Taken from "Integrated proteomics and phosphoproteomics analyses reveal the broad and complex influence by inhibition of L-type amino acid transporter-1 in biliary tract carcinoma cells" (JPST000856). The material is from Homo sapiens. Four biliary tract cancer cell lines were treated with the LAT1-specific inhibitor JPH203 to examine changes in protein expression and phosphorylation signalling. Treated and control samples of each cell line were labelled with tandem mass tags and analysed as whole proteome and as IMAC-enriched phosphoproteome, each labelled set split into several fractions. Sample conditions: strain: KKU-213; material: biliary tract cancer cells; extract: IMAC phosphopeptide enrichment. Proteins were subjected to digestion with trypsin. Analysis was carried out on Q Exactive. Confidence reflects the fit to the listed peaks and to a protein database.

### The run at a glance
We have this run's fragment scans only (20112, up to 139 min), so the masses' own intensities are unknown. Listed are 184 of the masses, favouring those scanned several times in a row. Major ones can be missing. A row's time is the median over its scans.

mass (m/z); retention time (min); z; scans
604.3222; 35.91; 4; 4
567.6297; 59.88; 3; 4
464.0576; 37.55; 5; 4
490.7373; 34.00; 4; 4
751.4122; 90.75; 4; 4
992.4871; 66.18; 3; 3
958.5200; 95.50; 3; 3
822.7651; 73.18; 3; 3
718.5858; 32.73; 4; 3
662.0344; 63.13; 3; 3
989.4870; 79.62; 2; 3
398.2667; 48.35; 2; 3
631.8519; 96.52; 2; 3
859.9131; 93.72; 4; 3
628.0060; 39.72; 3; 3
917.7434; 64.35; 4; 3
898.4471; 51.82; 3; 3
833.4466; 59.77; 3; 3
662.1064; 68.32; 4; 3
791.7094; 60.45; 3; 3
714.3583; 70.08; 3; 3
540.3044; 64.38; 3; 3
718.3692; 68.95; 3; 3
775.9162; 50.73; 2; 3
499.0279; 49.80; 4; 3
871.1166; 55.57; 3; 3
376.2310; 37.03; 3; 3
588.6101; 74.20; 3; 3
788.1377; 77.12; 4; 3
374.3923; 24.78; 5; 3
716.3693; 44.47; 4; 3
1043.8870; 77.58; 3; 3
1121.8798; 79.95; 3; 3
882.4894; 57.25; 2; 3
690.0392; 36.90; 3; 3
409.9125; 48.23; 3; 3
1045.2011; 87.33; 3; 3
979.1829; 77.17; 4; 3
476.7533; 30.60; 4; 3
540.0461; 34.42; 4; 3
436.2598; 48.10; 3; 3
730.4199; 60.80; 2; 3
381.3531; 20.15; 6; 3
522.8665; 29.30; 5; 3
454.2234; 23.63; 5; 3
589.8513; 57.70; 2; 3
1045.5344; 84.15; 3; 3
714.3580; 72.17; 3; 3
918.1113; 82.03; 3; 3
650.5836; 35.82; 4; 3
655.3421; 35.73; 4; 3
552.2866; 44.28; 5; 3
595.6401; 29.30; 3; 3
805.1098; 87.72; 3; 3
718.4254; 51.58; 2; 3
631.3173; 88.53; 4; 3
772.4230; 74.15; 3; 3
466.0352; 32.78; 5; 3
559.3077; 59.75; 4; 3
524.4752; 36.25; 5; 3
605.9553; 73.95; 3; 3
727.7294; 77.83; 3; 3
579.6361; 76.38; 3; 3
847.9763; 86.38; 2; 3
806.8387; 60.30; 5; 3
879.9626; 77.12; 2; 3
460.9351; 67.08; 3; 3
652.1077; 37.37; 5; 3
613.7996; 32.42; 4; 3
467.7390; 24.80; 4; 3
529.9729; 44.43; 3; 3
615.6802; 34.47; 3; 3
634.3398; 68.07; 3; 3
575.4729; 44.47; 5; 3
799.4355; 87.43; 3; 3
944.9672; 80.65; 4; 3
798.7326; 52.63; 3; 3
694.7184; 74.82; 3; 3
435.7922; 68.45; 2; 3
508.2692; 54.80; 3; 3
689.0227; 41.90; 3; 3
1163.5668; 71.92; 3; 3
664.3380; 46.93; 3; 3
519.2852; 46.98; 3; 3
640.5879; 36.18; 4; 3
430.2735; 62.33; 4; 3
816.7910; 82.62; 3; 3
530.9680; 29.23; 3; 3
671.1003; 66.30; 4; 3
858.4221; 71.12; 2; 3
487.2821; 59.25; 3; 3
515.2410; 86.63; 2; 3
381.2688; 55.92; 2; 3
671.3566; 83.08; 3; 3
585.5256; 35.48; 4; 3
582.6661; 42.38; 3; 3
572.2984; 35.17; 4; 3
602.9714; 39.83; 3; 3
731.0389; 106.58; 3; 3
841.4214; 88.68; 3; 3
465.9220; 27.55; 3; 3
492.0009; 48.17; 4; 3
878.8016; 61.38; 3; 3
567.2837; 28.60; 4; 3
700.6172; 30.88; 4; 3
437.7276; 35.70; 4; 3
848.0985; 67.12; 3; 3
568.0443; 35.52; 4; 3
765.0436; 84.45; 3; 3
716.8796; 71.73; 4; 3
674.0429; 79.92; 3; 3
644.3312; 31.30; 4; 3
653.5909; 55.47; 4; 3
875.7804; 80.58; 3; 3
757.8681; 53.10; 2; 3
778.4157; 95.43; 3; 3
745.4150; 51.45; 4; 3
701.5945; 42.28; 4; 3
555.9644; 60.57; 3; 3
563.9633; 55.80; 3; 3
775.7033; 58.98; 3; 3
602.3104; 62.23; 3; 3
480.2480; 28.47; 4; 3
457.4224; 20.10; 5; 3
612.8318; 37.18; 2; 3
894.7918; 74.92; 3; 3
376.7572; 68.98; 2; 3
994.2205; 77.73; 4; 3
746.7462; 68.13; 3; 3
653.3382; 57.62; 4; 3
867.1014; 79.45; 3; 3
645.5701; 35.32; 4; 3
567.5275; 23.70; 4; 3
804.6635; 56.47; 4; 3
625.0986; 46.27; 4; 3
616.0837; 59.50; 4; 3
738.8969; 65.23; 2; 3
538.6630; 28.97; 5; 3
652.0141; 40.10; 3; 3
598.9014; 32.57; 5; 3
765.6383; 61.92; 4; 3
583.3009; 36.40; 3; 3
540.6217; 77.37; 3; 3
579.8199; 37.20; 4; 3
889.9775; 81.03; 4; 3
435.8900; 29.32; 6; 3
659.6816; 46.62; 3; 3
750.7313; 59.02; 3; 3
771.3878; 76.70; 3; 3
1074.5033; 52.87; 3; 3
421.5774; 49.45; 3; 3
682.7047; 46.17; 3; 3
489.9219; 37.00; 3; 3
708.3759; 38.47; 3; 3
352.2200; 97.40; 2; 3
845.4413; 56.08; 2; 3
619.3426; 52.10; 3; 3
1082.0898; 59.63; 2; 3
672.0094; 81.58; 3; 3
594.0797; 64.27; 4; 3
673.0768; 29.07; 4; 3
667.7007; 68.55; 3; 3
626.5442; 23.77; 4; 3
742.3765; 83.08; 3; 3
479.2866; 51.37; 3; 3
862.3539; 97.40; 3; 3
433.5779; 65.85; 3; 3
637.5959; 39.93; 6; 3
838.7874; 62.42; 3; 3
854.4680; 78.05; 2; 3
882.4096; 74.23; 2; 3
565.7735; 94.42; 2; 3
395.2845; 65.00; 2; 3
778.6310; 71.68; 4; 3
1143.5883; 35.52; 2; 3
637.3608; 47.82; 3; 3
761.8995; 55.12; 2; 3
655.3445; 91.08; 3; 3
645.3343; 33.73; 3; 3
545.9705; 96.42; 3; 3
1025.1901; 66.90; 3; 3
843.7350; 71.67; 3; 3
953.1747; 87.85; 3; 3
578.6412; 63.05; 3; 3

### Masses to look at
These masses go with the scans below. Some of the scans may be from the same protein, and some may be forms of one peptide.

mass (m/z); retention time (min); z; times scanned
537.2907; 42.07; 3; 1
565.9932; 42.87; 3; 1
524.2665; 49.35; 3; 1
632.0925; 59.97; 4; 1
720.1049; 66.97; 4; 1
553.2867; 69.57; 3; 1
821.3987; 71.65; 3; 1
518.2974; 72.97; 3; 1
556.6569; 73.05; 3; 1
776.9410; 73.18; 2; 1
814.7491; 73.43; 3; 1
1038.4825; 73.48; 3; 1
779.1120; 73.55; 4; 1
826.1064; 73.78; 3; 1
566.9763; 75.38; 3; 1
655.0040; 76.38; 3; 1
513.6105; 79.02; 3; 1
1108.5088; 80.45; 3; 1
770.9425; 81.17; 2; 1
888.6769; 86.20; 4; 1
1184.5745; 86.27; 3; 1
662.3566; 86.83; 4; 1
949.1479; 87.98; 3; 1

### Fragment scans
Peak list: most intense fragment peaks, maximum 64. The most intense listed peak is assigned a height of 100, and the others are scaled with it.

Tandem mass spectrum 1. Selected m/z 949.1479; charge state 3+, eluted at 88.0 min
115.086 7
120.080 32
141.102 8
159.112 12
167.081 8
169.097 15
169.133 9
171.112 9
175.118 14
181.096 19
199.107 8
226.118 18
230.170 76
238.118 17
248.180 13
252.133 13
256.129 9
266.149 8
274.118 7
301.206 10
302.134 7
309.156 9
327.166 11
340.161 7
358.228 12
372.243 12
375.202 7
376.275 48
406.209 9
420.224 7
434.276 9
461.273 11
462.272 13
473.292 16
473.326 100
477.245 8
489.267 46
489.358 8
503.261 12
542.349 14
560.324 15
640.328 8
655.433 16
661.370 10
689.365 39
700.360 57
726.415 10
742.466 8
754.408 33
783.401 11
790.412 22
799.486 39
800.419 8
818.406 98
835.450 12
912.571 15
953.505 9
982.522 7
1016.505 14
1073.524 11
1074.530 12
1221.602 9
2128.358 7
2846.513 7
Best hit: [TMT6plex]-AATSEEPTGFSVDSNLLGSLS[Phospho]PK[TMT6plex]
Reliability: 0.99
Protein: Rho guanine nucleotide exchange factor 17 (ARHGEF17, Q96PE2)
What each peak is: 120.08 is immonium F, 171.11 is internal LG, 181.10 is internal PT-H2O, 199.11 is internal PT, 230.17 is tag ion, 238.12 is internal PTG-H2O, 256.13 is internal PTG, 301.21 is b1, 302.13 is internal SVD, 372.24 is b2, 376.28 is y1, 473.29 is b3, 473.33 is y2, 542.35 is y3-H3PO4, 560.32 is b4, 640.33 is y3, 655.43 is y4-H3PO4, 661.37 is a5, 689.37 is b5, 742.47 is y5-H3PO4, 790.41 is a6, 799.49 is y6-H3PO4, 818.41 is b6, 912.57 is y7-H3PO4, 1016.51 is b8, 1073.52 is b9, 1074.53 is b9+i

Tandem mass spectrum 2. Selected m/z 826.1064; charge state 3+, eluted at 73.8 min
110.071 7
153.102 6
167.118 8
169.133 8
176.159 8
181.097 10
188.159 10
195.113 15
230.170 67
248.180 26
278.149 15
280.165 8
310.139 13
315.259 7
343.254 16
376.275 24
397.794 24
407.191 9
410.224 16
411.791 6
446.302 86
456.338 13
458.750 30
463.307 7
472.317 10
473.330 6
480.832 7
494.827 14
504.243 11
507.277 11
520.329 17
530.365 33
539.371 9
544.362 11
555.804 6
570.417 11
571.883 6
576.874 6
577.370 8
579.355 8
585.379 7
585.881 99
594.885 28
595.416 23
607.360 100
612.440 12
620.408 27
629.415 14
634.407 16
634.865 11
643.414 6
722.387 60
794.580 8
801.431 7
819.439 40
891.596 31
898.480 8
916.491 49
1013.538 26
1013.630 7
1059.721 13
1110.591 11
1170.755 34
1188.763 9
Best hit: [TMT6plex]-LLRPLS[Phospho]PVT[Phospho]PPPPNSGSK[TMT6plex] selected as M+1
Reliability: 0.80
Lower-ranked matches: [TMT6plex]-LLRPLS[Phospho]PVTPPPPNS[Phospho]GSK[TMT6plex] selected as M+1, probability 0.15
Protein: Histone-lysine N-methyltransferase SETD5 (SETD5, Q9C0A6)
What each peak is for the first candidate: 230.17 is tag ion, 315.26 is a1, 343.25 is b1, 376.28 is y1, 411.79 is b5^2, 446.30 is b6-H3PO4^2, 456.34 is b2, 463.31 is y2, 494.83 is b7-H3PO4^2, 520.33 is y3, 544.36 is b8-H3PO4^2, 595.42 is b3-NH3, 607.36 is y4, 612.44 is b3, 634.87 is b9-H3PO4^2, 801.43 is y6-NH3, 891.60 is b6-H3PO4, 898.48 is y7-NH3

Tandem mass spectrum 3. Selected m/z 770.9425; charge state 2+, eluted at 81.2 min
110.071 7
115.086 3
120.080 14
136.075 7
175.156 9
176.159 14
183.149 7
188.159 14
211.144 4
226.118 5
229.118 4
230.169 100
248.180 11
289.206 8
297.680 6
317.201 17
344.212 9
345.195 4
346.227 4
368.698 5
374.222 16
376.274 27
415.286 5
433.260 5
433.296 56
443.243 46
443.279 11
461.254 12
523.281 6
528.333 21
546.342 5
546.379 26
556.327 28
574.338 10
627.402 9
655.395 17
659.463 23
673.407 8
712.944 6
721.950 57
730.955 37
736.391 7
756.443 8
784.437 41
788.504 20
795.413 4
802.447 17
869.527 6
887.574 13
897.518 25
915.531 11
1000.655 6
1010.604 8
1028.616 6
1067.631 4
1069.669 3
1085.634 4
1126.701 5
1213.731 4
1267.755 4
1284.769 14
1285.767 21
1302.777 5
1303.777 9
Best hit: [TMT6plex]-SGLS[Phospho]DIILGK[TMT6plex]
Reliability: 0.90
Lower-ranked matches: [TMT6plex]-SGS[Phospho]LDIILGK[TMT6plex], probability 0.05
Protein: Epidermal growth factor receptor substrate 15-like 1 (EPS15L1, Q9UBC2)
What each peak is for the first candidate: 230.17 is tag ion, 289.21 is a1, 317.20 is b1, 346.23 is a2, 374.22 is b2, 376.27 is y1, 415.29 is y2-H2O, 433.30 is y2, 546.38 is y3, 556.33 is b4-H3PO4, 659.46 is y4, 721.95 is precursor-H3PO4^2, 784.44 is b6-H3PO4, 887.57 is y6, 897.52 is b7-H3PO4, 1010.60 is b8-H3PO4, 1067.63 is b9-H3PO4, 1069.67 is y8-H3PO4, 1126.70 is y9-H3PO4

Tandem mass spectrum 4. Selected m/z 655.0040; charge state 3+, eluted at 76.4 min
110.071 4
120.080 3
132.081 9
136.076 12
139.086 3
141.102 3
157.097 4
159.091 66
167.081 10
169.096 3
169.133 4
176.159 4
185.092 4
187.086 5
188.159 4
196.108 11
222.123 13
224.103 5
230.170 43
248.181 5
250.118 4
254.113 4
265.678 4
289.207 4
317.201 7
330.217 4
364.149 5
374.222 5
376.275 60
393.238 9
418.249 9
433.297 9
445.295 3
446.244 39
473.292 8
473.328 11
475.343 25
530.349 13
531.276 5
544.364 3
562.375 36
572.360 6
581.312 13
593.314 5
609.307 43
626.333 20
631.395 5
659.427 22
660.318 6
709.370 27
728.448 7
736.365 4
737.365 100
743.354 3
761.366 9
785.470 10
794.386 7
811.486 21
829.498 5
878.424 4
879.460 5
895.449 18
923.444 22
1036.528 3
Best hit: [TMT6plex]-SEYQWITS[Phospho]PSVK[TMT6plex]
Reliability: 0.80
Lower-ranked matches: [TMT6plex]-SEYQWIT[Phospho]SPSVK[TMT6plex], probability 0.15
Protein: Centrosomal protein of 78 kDa (CEP78, Q5JTW2)
What each peak is for the first candidate: 136.08 is immonium Y, 157.10 is internal PS-CO, 159.09 is immonium W, 167.08 is internal PS-H2O, 185.09 is internal PS, 230.17 is tag ion, 289.21 is a1, 317.20 is b1, 330.22 is y4^2, 376.28 is y1, 418.25 is a2, 446.24 is b2, 475.34 is y2, 544.36 is y3-H2O, 562.38 is y3, 581.31 is a3, 609.31 is b3, 659.43 is y4, 709.37 is a4, 728.45 is y5-H3PO4, 737.37 is b4, 829.50 is y6-H3PO4, 895.45 is a5, 923.44 is b5, 1036.53 is b6

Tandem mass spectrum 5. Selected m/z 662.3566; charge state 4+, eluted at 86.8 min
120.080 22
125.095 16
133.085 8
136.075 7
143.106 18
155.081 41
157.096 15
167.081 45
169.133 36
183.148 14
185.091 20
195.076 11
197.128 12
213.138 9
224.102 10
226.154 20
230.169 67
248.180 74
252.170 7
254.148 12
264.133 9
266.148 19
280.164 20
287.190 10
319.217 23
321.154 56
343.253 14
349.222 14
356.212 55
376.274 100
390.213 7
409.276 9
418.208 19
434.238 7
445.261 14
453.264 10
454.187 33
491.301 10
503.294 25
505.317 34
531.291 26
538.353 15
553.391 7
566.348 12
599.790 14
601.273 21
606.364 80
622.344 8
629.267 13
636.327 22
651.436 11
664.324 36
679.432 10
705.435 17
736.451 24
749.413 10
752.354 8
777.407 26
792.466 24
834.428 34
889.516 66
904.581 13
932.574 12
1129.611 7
Best hit: [TMT6plex]-GS[Phospho]PLLGPVVPGPS[Phospho]PIPSVTEK[TMT6plex]
Reliability: 0.99
Protein: Centromere protein F (CENPF, P49454)
What each peak is: 155.08 is internal GP, 157.10 is internal PS-CO, 167.08 is internal PS-H2O, 169.13 is internal PV-CO, 185.09 is internal PS, 197.13 is internal PV, 230.17 is tag ion, 254.15 is internal GPV, 287.19 is b1, 356.21 is b2-H3PO4, 376.27 is y1, 445.26 is y6^2, 453.26 is b3-H3PO4, 454.19 is b2, 505.32 is y2, 566.35 is b4-H3PO4, 606.36 is y3, 629.27 is internal PGPS[Phospho]PI, 636.33 is a4, 664.32 is b4, 679.43 is b5-H3PO4, 705.44 is y4, 736.45 is b6-H3PO4, 749.41 is a5, 777.41 is b5, 792.47 is y5, 834.43 is b6, 889.52 is y6, 932.57 is b8-H3PO4, 1129.61 is b9

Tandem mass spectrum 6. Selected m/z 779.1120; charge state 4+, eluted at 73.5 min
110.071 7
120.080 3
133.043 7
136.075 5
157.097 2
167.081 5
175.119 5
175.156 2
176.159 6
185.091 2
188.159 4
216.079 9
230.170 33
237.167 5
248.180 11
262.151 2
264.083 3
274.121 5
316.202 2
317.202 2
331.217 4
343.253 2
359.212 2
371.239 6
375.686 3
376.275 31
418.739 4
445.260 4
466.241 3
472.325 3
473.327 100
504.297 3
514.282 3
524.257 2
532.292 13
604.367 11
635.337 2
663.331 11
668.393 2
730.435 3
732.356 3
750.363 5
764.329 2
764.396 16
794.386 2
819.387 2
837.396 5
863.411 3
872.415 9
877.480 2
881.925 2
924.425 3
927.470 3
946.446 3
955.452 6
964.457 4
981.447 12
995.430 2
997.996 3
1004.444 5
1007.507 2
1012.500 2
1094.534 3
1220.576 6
Best hit: [TMT6plex]-TNSMSSSGLGS[Phospho]PNRSS[Phospho]PSIIC[Carbamidomethyl]MPK[TMT6plex]
Reliability: 0.65
Lower-ranked matches: [TMT6plex]-TNSMSSSGLGS[Phospho]PNRSSPS[Phospho]IIC[Carbamidomethyl]MPK[TMT6plex], probability 0.15; [TMT6plex]-TNSMSSSGLGS[Phospho]PNRS[Phospho]SPSIIC[Carbamidomethyl]MPK[TMT6plex], probability 0.15
Protein: CCR4-NOT transcription complex subunit 2 (CNOT2, Q9NZN8)
What each peak is for the first candidate: 133.04 is immonium C(cam), 157.10 is internal PS-CO, 167.08 is internal PS-H2O, 185.09 is internal PS, 230.17 is tag ion, 237.17 is y2^2, 274.12 is internal IC[Carbamidomethyl], 331.22 is b1, 376.28 is y1, 445.26 is b2, 473.33 is y2, 504.30 is a3, 514.28 is b3-H2O, 532.29 is b3, 604.37 is y3, 635.34 is a4, 663.33 is b4, 732.36 is b5-H2O, 750.36 is b5, 764.40 is y4, 794.39 is b14-H3PO4^2, 819.39 is b6-H2O, 837.40 is b6, 877.48 is y5, 924.43 is b7, 981.45 is b8, 1094.53 is b9, 1220.58 is b11-H3PO4

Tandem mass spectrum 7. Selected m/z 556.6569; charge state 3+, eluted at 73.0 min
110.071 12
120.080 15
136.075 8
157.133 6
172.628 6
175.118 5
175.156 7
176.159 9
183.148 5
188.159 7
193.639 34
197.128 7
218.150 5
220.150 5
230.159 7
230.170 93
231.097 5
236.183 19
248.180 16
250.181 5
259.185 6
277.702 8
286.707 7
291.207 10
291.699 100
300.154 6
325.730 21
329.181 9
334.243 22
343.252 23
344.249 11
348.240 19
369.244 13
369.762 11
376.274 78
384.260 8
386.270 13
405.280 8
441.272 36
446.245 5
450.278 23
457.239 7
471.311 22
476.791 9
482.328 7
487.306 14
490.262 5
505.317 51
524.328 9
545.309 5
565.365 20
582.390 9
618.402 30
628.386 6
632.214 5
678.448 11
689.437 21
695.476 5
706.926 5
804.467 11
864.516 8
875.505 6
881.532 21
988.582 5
Best hit: [TMT6plex]-RLT[Phospho]LADALEK[TMT6plex]
Reliability: 0.99
Protein: Interferon-related developmental regulator 2 (IFRD2, Q12894)
What each peak is: 193.64 is b1^2, 230.17 is tag ion, 250.18 is b2^2, 291.70 is b3-H3PO4^2, 300.15 is internal LAD, 348.24 is b4-H3PO4^2, 376.27 is y1, 386.27 is b1, 441.27 is b6-H3PO4^2, 476.79 is b7-H3PO4^2, 482.33 is b2-NH3, 487.31 is y2-H2O, 490.26 is b6^2, 505.32 is y2, 582.39 is b3-H3PO4, 618.40 is y3, 689.44 is y4, 695.48 is b4-H3PO4, 804.47 is y5, 875.51 is y6, 881.53 is b6-H3PO4, 988.58 is y7

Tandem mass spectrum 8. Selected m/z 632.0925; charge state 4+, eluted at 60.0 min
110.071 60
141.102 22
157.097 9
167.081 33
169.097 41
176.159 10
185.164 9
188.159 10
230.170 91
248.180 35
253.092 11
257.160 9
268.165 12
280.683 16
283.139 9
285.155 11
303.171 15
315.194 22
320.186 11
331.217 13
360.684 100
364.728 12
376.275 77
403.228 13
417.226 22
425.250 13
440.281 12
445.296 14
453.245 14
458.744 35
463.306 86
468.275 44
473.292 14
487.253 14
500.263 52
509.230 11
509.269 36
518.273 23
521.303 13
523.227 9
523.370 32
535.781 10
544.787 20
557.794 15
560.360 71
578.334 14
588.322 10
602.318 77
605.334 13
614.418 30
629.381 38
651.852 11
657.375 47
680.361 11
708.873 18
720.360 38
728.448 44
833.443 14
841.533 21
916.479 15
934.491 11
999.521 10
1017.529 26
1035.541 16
Best hit: [TMT6plex]-THHDLTTPAVGGAVLVS[Phospho]PSK[TMT6plex]
Reliability: 0.99
Protein: Nuclear protein MDM1 (MDM1, Q8TC05)
What each peak is: 110.07 is immonium H, 141.10 is internal PA-CO, 157.10 is internal VG, 169.10 is internal PA, 230.17 is tag ion, 253.09 is internal HD, 268.17 is internal PAV, 280.68 is y3^2, 285.16 is internal AVGG, 303.17 is b3^2, 315.19 is y4-H3PO4^2, 331.22 is b1, 360.68 is b4^2, 364.73 is y5-H3PO4^2, 376.28 is y1, 417.23 is b5^2, 440.28 is a2, 445.30 is y2-H2O, 453.25 is internal PAVGGA, 458.74 is b6-H2O^2, 463.31 is y2, 468.28 is b2, 509.27 is b7-H2O^2, 518.27 is b7^2, 557.79 is b8-H2O^2, 560.36 is y3, 602.32 is b9^2, 605.33 is b3, 629.38 is y4-H3PO4, 651.85 is b10^2, 680.36 is b11^2, 708.87 is b12^2, 720.36 is b4, 728.45 is y5-H3PO4, 833.44 is b5, 841.53 is y6-H3PO4, 916.48 is b6-H2O, 934.49 is b6, 1017.53 is b7-H2O, 1035.54 is b7

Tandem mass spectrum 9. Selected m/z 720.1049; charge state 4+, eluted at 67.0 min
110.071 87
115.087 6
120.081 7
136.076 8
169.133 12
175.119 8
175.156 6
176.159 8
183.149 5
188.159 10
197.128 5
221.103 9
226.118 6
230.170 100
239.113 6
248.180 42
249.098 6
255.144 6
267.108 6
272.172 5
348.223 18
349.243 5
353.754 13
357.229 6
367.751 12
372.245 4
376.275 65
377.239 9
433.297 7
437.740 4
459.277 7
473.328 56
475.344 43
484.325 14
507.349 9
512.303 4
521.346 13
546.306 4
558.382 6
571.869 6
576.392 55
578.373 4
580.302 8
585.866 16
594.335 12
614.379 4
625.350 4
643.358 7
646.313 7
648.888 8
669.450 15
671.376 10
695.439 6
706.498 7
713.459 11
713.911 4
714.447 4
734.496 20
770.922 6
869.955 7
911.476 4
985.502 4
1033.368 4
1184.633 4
Best hit: [TMT6plex]-FK[TMT6plex]PPLEGS[Phospho]EDS[Phospho]ETEHTVK[TMT6plex]
Reliability: 0.65
Lower-ranked matches: [TMT6plex]-FK[TMT6plex]PPLEGS[Phospho]EDSET[Phospho]EHTVK[TMT6plex], probability 0.30
Protein: DNA excision repair protein ERCC-6-like 2 (ERCC6L2, Q5T890)
What each peak is for the first candidate: 110.07 is immonium H, 120.08 is immonium F, 221.10 is internal HT-H2O, 230.17 is tag ion, 239.11 is internal HT, 249.10 is internal EH-H2O, 267.11 is internal EH, 348.22 is y4-H2O^2, 349.24 is a1, 357.23 is y4^2, 367.75 is b2^2, 376.28 is y1, 377.24 is b1, 475.34 is y2, 521.35 is b5^2, 558.38 is y3-H2O, 576.39 is y3, 585.87 is b6^2, 614.38 is b7^2, 648.89 is b8-H3PO4^2, 695.44 is y4-H2O, 706.50 is a2, 734.50 is b2, 770.92 is b10-H3PO4^2

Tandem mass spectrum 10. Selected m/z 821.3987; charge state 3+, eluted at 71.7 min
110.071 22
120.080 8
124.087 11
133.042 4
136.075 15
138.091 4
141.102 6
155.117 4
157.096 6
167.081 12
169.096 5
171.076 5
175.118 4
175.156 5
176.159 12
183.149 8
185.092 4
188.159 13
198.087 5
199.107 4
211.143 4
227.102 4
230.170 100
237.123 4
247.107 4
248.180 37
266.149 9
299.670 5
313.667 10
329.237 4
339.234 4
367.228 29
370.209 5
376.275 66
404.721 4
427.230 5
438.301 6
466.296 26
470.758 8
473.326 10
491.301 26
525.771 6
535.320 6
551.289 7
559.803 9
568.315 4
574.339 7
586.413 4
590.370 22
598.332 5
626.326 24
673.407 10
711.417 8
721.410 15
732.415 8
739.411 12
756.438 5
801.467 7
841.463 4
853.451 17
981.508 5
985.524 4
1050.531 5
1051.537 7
Best hit: [TMT6plex]-HVC[Carbamidomethyl]LNQS[Phospho]IDTYTMVDK[TMT6plex]
Reliability: 0.95
Protein: Zinc finger and BTB domain-containing protein 2 (ZBTB2, Q8N680)
What each peak is: 110.07 is immonium H, 133.04 is immonium C(cam), 136.08 is immonium Y, 230.17 is tag ion, 313.67 is b3^2, 339.23 is a1, 367.23 is b1, 370.21 is b4^2, 376.28 is y1, 427.23 is b5^2, 438.30 is a2, 466.30 is b2, 491.30 is y2, 525.77 is b7-H3PO4^2, 590.37 is y3, 598.33 is a3, 626.33 is b3, 711.42 is a4, 721.41 is y4, 739.41 is b4, 853.45 is b5, 981.51 is b6, 985.52 is y6, 1050.53 is b7-H3PO4

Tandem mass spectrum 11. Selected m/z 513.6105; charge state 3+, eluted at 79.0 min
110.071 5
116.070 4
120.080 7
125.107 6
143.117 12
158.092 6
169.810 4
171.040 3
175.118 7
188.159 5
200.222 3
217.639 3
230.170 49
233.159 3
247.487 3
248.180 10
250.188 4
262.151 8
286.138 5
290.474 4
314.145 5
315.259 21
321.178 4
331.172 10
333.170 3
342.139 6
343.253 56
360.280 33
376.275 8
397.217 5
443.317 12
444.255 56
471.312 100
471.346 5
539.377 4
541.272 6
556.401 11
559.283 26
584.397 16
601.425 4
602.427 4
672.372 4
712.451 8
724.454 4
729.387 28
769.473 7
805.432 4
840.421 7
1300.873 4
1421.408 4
Best hit: [TMT6plex]-LQLQGLDLS[Phospho]SR
Reliability: 0.95
Protein: Centromere protein F (CENPF, P49454)
What each peak is: 158.09 is y1-NH3, 175.12 is y1, 230.17 is tag ion, 262.15 is y2, 286.14 is internal GLD, 315.26 is a1, 331.17 is y3-H3PO4, 343.25 is b1, 443.32 is a2, 444.26 is y4-H3PO4, 471.31 is b2, 556.40 is a3, 559.28 is y5-H3PO4, 584.40 is b3, 672.37 is y6-H3PO4, 712.45 is b4, 729.39 is y7-H3PO4, 769.47 is b5

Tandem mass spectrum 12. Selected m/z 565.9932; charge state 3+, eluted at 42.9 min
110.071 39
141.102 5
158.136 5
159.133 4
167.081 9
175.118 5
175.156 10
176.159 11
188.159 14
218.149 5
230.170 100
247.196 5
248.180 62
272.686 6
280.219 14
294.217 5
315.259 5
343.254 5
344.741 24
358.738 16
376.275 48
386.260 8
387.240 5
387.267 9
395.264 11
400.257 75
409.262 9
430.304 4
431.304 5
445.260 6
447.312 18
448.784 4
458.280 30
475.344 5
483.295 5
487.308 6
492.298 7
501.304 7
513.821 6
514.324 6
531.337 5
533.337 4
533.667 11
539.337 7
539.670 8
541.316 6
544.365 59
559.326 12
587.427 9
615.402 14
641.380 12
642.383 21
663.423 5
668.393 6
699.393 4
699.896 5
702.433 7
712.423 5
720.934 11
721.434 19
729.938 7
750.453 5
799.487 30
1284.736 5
Best hit: [TMT6plex]-K[TMT6plex]ET[Phospho]PSAPAK[TMT6plex]
Reliability: 0.99
Protein: Centromere protein F (CENPF, P49454)
What each peak is: 230.17 is tag ion, 272.69 is y3^2, 294.22 is b1^2, 358.74 is b2^2, 376.28 is y1, 400.26 is b3-H3PO4^2, 447.31 is y2, 448.78 is b4-H3PO4^2, 492.30 is b5-H3PO4^2, 533.34 is precursor-H3PO4^3, 544.37 is y3, 587.43 is b1, 615.40 is y4, 702.43 is y5, 799.49 is y6

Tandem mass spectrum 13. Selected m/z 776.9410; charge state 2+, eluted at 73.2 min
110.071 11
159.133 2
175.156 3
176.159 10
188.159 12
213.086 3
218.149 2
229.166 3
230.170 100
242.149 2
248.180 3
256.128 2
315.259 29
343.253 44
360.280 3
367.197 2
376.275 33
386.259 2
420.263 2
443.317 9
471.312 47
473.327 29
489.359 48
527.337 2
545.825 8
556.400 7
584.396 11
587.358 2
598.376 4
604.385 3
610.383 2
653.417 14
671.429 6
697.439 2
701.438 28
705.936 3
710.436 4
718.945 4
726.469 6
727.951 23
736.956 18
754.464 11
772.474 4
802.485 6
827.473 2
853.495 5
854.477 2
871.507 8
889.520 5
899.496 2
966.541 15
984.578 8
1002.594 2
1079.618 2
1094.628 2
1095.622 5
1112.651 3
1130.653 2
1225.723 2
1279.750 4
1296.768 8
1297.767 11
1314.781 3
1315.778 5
Best hit: [TMT6plex]-LQIS[Phospho]TPDIK[TMT6plex]
Reliability: 0.65
Lower-ranked matches: [TMT6plex]-LQIST[Phospho]PDIK[TMT6plex], probability 0.30
Protein: Interferon regulatory factor 6 (IRF6, O14896)
What each peak is for the first candidate: 213.09 is internal PD, 230.17 is tag ion, 242.15 is internal QI, 315.26 is a1, 343.25 is b1, 376.28 is y1, 443.32 is a2, 471.31 is b2, 489.36 is y2, 556.40 is a3, 584.40 is b3, 587.36 is y3-NH3, 604.39 is y3, 653.42 is b4-H3PO4, 701.44 is y4, 727.95 is precursor-H3PO4^2, 754.46 is b5-H3PO4, 802.49 is y5, 871.51 is y6-H3PO4, 966.54 is b7-H3PO4, 1079.62 is b8-H3PO4, 1112.65 is y8-H3PO4

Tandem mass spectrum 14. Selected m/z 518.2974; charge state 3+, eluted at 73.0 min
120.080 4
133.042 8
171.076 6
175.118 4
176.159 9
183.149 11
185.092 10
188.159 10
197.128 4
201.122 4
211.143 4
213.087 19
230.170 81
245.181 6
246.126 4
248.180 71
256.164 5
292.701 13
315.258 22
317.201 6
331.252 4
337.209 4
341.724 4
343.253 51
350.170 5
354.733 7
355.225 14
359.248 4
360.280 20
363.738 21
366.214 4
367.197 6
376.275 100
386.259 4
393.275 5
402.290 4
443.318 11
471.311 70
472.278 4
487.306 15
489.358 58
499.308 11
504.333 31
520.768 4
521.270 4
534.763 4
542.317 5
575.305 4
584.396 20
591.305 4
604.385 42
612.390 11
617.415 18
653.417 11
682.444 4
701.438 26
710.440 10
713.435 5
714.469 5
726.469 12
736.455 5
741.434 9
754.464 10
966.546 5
Best hit: [TMT6plex]-LQIST[Phospho]PDIK[TMT6plex]
Reliability: 0.60
Lower-ranked matches: [TMT6plex]-LQIS[Phospho]TPDIK[TMT6plex], probability 0.40
Protein: Interferon regulatory factor 6 (IRF6, O14896)
What each peak is for the first candidate: 185.09 is internal PD-CO, 201.12 is internal IS, 213.09 is internal PD, 230.17 is tag ion, 245.18 is y2^2, 315.26 is a1, 343.25 is b1, 359.25 is y1-NH3, 376.28 is y1, 443.32 is a2, 471.31 is b2, 489.36 is y2, 584.40 is b3, 604.39 is y3, 653.42 is b4-H2O, 701.44 is y4, 754.46 is b5-H3PO4, 966.55 is b7-H3PO4

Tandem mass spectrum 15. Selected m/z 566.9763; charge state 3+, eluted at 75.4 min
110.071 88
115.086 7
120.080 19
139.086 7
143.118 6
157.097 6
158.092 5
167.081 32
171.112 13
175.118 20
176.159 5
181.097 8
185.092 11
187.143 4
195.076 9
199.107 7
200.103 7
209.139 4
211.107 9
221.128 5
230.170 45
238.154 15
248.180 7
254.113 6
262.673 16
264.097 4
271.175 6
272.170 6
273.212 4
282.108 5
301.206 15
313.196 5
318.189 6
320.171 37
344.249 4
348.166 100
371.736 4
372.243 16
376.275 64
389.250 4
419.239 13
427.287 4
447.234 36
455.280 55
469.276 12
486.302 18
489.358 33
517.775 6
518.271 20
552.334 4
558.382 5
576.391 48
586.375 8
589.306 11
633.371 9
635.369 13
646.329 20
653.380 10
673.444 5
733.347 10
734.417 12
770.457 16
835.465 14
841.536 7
Best hit: [TMT6plex]-AAT[Phospho]PTLTTFPTIR
Reliability: 0.90
Protein: Coiled-coil domain-containing protein 71L (CCDC71L, Q8N9Z2)
What each peak is: 120.08 is immonium F, 158.09 is y1-NH3, 175.12 is y1, 230.17 is tag ion, 271.18 is y2-NH3, 273.21 is a1, 301.21 is b1, 344.25 is a2, 372.24 is b2, 389.25 is y3, 455.28 is b3-H3PO4, 469.28 is y4-NH3, 486.30 is y4, 552.33 is b4-H3PO4, 633.37 is y5, 653.38 is b5-H3PO4, 733.35 is b5-H2O, 734.42 is y6, 835.47 is y7

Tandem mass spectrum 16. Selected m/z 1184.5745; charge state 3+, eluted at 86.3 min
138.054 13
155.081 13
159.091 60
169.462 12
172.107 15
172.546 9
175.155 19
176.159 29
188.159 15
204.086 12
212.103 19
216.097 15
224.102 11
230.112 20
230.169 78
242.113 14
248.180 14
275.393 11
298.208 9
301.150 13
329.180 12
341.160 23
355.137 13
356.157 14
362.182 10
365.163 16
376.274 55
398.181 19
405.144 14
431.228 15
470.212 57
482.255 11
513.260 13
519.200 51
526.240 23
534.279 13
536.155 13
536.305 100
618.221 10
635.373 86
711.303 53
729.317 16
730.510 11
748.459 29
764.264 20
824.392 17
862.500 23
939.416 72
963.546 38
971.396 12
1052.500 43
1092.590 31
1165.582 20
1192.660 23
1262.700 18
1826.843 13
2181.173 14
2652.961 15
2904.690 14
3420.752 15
Best hit: [TMT6plex]-S[Phospho]C[Carbamidomethyl]HDLDLLGQSPGWGQTQAVETNIVC[Carbamidomethyl]K[TMT6plex]
Reliability: 0.99
Protein: SH3 domain-binding protein 4 (SH3BP4, Q9P0V3)
What each peak is: 155.08 is internal PG, 159.09 is immonium W, 212.10 is internal QT-H2O, 216.10 is internal QS, 224.10 is internal SPG-H2O, 230.11 is internal QT, 230.17 is tag ion, 242.11 is internal SPG, 301.15 is internal TQA, 329.18 is internal TNI, 341.16 is internal PGW, 356.16 is b4-H3PO4^2, 376.27 is y1, 398.18 is internal PGWG, 405.14 is b4^2, 470.21 is b6-H3PO4^2, 519.20 is b6^2, 526.24 is internal PGWGQ, 536.31 is y2, 635.37 is y3, 711.30 is b4-H3PO4, 748.46 is y4, 824.39 is b5-H3PO4, 862.50 is y5, 939.42 is b6-H3PO4, 963.55 is y6, 1052.50 is b7-H3PO4, 1092.59 is y7, 1165.58 is b8-H3PO4, 1262.70 is y9

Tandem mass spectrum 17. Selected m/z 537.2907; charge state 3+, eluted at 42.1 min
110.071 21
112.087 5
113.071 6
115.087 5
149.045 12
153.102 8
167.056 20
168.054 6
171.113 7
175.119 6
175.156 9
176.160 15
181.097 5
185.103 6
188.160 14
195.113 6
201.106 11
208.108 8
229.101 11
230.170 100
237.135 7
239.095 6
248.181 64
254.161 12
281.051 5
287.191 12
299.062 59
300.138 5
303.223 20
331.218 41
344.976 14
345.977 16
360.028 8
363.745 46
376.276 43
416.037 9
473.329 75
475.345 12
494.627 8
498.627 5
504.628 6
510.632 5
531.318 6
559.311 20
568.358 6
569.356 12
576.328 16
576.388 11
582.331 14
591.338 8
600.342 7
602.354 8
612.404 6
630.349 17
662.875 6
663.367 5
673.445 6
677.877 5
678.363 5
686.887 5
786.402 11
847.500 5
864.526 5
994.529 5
Best hit: [TMT6plex]-TPMASS[Phospho]PRPK[TMT6plex]
Reliability: 0.85
Lower-ranked matches: [TMT6plex]-TPMAS[Phospho]SPRPK[TMT6plex], probability 0.15
Protein: Heterochromatin protein 1-binding protein 3 (HP1BP3, Q5SSJ5)
What each peak is for the first candidate: 112.09 is immonium R-NH3, 230.17 is tag ion, 300.14 is internal PMA, 303.22 is a1, 331.22 is b1, 363.75 is y4^2, 376.28 is y1, 473.33 is y2, 504.63 is precursor-H3PO4^3, 531.32 is a3, 559.31 is b3, 591.34 is y9-H3PO4^2, 602.35 is a4, 612.40 is y3-NH3, 630.35 is b4, 786.40 is b6-H3PO4

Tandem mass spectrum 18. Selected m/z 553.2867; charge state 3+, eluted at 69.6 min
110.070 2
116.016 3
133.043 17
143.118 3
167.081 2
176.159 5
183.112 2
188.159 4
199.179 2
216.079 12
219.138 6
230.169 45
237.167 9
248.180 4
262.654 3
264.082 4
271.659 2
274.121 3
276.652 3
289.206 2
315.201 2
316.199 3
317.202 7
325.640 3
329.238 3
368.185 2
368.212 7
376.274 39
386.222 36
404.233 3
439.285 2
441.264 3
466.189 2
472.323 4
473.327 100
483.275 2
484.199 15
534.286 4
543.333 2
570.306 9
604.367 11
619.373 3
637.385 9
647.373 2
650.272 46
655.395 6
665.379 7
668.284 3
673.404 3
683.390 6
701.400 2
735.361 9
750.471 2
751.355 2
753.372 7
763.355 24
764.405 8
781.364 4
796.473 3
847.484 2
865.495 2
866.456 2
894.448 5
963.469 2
Best hit: [TMT6plex]-SS[Phospho]PSIIC[Carbamidomethyl]MPK[TMT6plex]
Reliability: 0.99
Protein: CCR4-NOT transcription complex subunit 2 (CNOT2, Q9NZN8)
What each peak is: 133.04 is immonium C(cam), 230.17 is tag ion, 237.17 is y2^2, 274.12 is internal IC[Carbamidomethyl], 289.21 is a1, 317.20 is b1, 376.27 is y1, 386.22 is b2-H3PO4, 466.19 is b2-H2O, 473.33 is y2, 483.28 is b3-H3PO4, 484.20 is b2, 570.31 is b4-H3PO4, 604.37 is y3, 650.27 is b4-H2O, 668.28 is b4, 683.39 is b5-H3PO4, 753.37 is a5, 763.36 is b5-H2O, 781.36 is b5, 796.47 is b6-H3PO4, 866.46 is a6, 894.45 is b6

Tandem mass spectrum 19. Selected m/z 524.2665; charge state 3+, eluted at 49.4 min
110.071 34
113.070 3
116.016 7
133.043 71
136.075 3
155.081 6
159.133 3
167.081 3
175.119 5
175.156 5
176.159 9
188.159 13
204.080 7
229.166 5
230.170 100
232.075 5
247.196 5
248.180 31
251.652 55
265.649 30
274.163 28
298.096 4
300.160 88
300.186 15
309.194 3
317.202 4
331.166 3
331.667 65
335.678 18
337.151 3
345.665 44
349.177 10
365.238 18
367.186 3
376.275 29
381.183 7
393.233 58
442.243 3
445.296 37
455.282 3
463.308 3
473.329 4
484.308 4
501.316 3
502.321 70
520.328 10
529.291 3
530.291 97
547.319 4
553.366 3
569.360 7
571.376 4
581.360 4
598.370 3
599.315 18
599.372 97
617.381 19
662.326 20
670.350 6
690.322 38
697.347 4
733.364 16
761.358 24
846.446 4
Best hit: [TMT6plex]-YHC[Carbamidomethyl]AIPGS[Phospho]K[TMT6plex]
Reliability: 0.99
Protein: Intermembrane lipid transfer protein VPS13C (VPS13C, Q709C8)
What each peak is: 110.07 is immonium H, 133.04 is immonium C(cam), 136.08 is immonium Y, 155.08 is internal PG, 204.08 is internal C[Carbamidomethyl]A-CO, 230.17 is tag ion, 232.08 is internal C[Carbamidomethyl]A, 265.65 is b2^2, 298.10 is internal HC[Carbamidomethyl], 300.19 is y4-H3PO4^2, 345.67 is b3^2, 349.18 is y4^2, 365.24 is a1, 376.28 is y1, 381.18 is b4^2, 393.23 is b1, 445.30 is y2-H3PO4, 502.32 is y3-H3PO4, 530.29 is b2, 599.37 is y4-H3PO4, 662.33 is a3, 690.32 is b3, 697.35 is y4, 733.36 is a4, 761.36 is b4

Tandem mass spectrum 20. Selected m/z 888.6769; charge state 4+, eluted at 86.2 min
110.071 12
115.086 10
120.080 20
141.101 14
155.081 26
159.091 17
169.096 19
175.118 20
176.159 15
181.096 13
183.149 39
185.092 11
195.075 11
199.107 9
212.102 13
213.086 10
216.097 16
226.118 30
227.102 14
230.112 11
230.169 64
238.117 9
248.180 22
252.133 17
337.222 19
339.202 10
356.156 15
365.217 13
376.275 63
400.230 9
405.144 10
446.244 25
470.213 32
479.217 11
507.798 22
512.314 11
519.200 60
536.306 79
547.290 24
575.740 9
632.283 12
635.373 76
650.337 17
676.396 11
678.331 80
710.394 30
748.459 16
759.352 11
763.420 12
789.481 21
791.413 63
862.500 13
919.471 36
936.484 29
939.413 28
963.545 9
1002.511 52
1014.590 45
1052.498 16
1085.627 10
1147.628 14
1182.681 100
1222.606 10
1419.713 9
Same neutral mass as scan 16, in a different charge state and at about the same time. Shared peaks include that scan's b4^2, b6^2, y1, y2, y3, y4, y5 and y6.
Best hit: [TMT6plex]-S[Phospho]C[Carbamidomethyl]HDLDLLGQSPGWGQTQAVETNIVC[Carbamidomethyl]K[TMT6plex]
Reliability: 0.90
Protein: SH3 domain-binding protein 4 (SH3BP4, Q9P0V3)
What each peak is: 110.07 is immonium H, 159.09 is immonium W, 230.17 is tag ion, 356.16 is b4-H3PO4^2, 376.28 is y1, 405.14 is b4^2, 470.21 is b6-H3PO4^2, 519.20 is b6^2, 536.31 is y2, 575.74 is b7^2, 632.28 is b8^2, 635.37 is y3, 748.46 is y4, 862.50 is y5, 939.41 is b6-H3PO4, 963.55 is y6, 1052.50 is b7-H3PO4, 1222.61 is b9-H3PO4

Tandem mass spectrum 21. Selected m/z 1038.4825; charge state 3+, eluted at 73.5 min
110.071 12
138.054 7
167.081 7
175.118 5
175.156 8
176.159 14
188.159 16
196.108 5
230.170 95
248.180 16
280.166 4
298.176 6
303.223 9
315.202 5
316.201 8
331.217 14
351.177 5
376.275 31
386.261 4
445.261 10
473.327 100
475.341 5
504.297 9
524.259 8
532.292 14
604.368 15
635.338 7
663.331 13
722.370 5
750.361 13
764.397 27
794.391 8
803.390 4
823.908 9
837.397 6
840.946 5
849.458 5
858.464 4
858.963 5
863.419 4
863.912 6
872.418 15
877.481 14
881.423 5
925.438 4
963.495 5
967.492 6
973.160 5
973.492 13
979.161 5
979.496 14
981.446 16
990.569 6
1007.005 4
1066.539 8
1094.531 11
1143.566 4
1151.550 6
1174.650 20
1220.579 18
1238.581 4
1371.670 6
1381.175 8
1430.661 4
Relative to scan 18, the neutral mass is about 1455.59 Da heavier. Shared peaks include scan 18's y1, y2 and y3.
Best hit: [TMT6plex]-TNSMSSSGLGS[Phospho]PNRSS[Phospho]PSIIC[Carbamidomethyl]MPK[TMT6plex]
Reliability: 0.70
Lower-ranked matches: [TMT6plex]-TNSMSSSGLGS[Phospho]PNRS[Phospho]SPSIIC[Carbamidomethyl]MPK[TMT6plex], probability 0.10; [TMT6plex]-TNSMSSSGLGSPNRS[Phospho]S[Phospho]PSIIC[Carbamidomethyl]MPK[TMT6plex], probability 0.10
Protein: CCR4-NOT transcription complex subunit 2 (CNOT2, Q9NZN8)
What each peak is for the first candidate: 230.17 is tag ion, 280.17 is internal PSI-H2O, 298.18 is internal PSI, 303.22 is a1, 331.22 is b1, 376.28 is y1, 445.26 is b2, 473.33 is y2, 504.30 is a3, 532.29 is b3, 604.37 is y3, 635.34 is a4, 663.33 is b4, 722.37 is a5, 750.36 is b5, 764.40 is y4, 794.39 is b14-H3PO4^2, 837.40 is b6, 849.46 is y13-H3PO4^2, 877.48 is y5, 981.45 is b8, 990.57 is y6, 1066.54 is a9, 1094.53 is b9, 1151.55 is b10, 1174.65 is y8, 1220.58 is b11-H3PO4

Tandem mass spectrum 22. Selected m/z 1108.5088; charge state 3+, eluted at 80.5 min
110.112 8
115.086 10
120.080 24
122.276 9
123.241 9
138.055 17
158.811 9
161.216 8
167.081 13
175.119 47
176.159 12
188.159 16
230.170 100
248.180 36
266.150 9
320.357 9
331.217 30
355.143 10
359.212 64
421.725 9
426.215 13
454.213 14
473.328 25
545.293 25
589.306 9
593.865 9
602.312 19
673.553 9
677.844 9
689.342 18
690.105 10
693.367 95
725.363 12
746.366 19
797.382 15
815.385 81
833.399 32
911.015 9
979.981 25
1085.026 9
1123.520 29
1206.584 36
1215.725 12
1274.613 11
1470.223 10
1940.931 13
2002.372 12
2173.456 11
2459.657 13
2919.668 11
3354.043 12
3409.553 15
Best hit: [TMT6plex]-EWGSGS[Phospho]PPC[Carbamidomethyl]VPGPQEGLRPMSDSVGGAFR
Reliability: 0.90
Protein: Rho guanine nucleotide exchange factor 17 (ARHGEF17, Q96PE2)
What each peak is: 120.08 is immonium F, 175.12 is y1, 230.17 is tag ion, 331.22 is a1, 355.14 is internal PPC[Carbamidomethyl], 359.21 is b1, 454.21 is internal PPC[Carbamidomethyl]V, 545.29 is b2, 589.31 is y6-NH3, 602.31 is b3, 689.34 is b4, 693.37 is y7, 725.36 is y14^2, 746.37 is b5, 815.39 is b6-H3PO4, 1123.52 is y11, 1940.93 is y19-NH3

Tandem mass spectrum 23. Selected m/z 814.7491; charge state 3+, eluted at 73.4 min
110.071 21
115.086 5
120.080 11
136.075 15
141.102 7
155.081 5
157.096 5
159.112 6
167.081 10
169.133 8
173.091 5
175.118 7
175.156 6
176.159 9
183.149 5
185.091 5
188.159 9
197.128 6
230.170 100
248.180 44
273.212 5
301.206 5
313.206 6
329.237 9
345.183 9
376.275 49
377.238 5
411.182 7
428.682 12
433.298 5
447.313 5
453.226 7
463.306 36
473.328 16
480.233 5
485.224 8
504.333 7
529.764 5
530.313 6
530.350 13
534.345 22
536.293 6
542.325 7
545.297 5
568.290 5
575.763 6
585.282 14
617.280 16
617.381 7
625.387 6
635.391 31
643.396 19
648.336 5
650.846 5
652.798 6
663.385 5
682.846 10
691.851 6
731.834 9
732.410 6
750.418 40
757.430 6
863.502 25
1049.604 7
Best hit: [TMT6plex]-RSS[Phospho]M[Oxidation]SLYTAASVIDTASK[TMT6plex]
Reliability: 0.45
Lower-ranked matches: [TMT6plex]-RS[Phospho]SM[Oxidation]SLYTAASVIDTASK[TMT6plex], probability 0.40; [TMT6plex]-RSSM[Oxidation]S[Phospho]LYTAASVIDTASK[TMT6plex], probability 0.10
Protein: Rho guanine nucleotide exchange factor 17 (ARHGEF17, Q96PE2)
What each peak is for the first candidate: 136.08 is immonium Y, 155.08 is internal TA-H2O, 173.09 is internal TA, 230.17 is tag ion, 345.18 is b4-H3PO4^2, 376.28 is y1, 428.68 is b5-H2O^2, 463.31 is y2, 485.22 is b6-H2O^2, 534.35 is y3, 542.33 is b3-H3PO4, 575.76 is b7^2, 617.28 is b8-H2O^2, 617.38 is y4-H2O, 635.39 is y4, 648.34 is b10-H3PO4^2, 652.80 is b9-H2O^2, 691.85 is b11-H3PO4^2, 731.83 is b11-H2O^2, 732.41 is y5-H2O, 750.42 is y5, 863.50 is y6, 1049.60 is y8

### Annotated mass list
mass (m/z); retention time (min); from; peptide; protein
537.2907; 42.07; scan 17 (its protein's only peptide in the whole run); [TMT6plex]-TPMASS[Phospho]PRPK[TMT6plex] (site uncertain); HP1BP3 (rests on one peptide)
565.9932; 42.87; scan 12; [TMT6plex]-K[TMT6plex]ET[Phospho]PSAPAK[TMT6plex]; CENPF
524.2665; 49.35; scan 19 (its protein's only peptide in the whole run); [TMT6plex]-YHC[Carbamidomethyl]AIPGS[Phospho]K[TMT6plex]; VPS13C (rests on one peptide)
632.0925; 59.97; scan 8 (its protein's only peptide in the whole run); [TMT6plex]-THHDLTTPAVGGAVLVS[Phospho]PSK[TMT6plex]; MDM1 (rests on one peptide)
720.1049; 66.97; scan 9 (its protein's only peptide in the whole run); [TMT6plex]-FK[TMT6plex]PPLEGS[Phospho]EDS[Phospho]ETEHTVK[TMT6plex] (site uncertain); ERCC6L2 (rests on one peptide)
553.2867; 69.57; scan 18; [TMT6plex]-SS[Phospho]PSIIC[Carbamidomethyl]MPK[TMT6plex]; CNOT2
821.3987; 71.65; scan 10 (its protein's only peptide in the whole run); [TMT6plex]-HVC[Carbamidomethyl]LNQS[Phospho]IDTYTMVDK[TMT6plex]; ZBTB2 (rests on one peptide)
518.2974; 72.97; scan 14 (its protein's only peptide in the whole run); [TMT6plex]-LQIST[Phospho]PDIK[TMT6plex] (site uncertain); IRF6 (rests on one peptide)
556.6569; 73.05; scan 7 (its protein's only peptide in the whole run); [TMT6plex]-RLT[Phospho]LADALEK[TMT6plex]; IFRD2 (rests on one peptide)
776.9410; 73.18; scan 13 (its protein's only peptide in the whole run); [TMT6plex]-LQIS[Phospho]TPDIK[TMT6plex] (site uncertain); IRF6 (rests on one peptide)
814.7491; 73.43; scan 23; [TMT6plex]-RSS[Phospho]M[Oxidation]SLYTAASVIDTASK[TMT6plex] (site uncertain); ARHGEF17
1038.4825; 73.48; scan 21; [TMT6plex]-TNSMSSSGLGS[Phospho]PNRSS[Phospho]PSIIC[Carbamidomethyl]MPK[TMT6plex] (site uncertain); CNOT2
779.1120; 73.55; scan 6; [TMT6plex]-TNSMSSSGLGS[Phospho]PNRSS[Phospho]PSIIC[Carbamidomethyl]MPK[TMT6plex] (site uncertain); CNOT2
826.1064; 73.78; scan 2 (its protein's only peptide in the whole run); [TMT6plex]-LLRPLS[Phospho]PVT[Phospho]PPPPNSGSK[TMT6plex] selected as M+1 (site uncertain); SETD5 (rests on one peptide)
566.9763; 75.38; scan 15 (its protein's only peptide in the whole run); [TMT6plex]-AAT[Phospho]PTLTTFPTIR; CCDC71L (rests on one peptide)
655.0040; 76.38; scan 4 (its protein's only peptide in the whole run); [TMT6plex]-SEYQWITS[Phospho]PSVK[TMT6plex] (site uncertain); CEP78 (rests on one peptide)
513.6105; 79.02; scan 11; [TMT6plex]-LQLQGLDLS[Phospho]SR; CENPF
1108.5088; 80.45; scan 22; [TMT6plex]-EWGSGS[Phospho]PPC[Carbamidomethyl]VPGPQEGLRPMSDSVGGAFR; ARHGEF17
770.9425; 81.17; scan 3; [TMT6plex]-SGLS[Phospho]DIILGK[TMT6plex]; EPS15L1
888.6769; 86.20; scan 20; [TMT6plex]-S[Phospho]C[Carbamidomethyl]HDLDLLGQSPGWGQTQAVETNIVC[Carbamidomethyl]K[TMT6plex]; SH3BP4
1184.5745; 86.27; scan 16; [TMT6plex]-S[Phospho]C[Carbamidomethyl]HDLDLLGQSPGWGQTQAVETNIVC[Carbamidomethyl]K[TMT6plex]; SH3BP4
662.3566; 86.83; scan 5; [TMT6plex]-GS[Phospho]PLLGPVVPGPS[Phospho]PIPSVTEK[TMT6plex]; CENPF
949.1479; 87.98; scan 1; [TMT6plex]-AATSEEPTGFSVDSNLLGSLS[Phospho]PK[TMT6plex]; ARHGEF17

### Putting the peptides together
- Scans 1, 22 and 23: 3 peptides of Rho guanine nucleotide exchange factor 17 (ARHGEF17, Q96PE2). These scans cover residues 343-371, 744-766 and 1329-1346 of its 2063 residues.
- Scans 5, 11 and 12: 3 peptides of Centromere protein F (CENPF, P49454). These scans cover residues 1539-1547, 1643-1653 and 2899-2919 of its 3114 residues.
- Scans 6, 18 and 21: 2 peptides of CCR4-NOT transcription complex subunit 2 (CNOT2, Q9NZN8). These scans cover residues 155-178 of its 540 residues.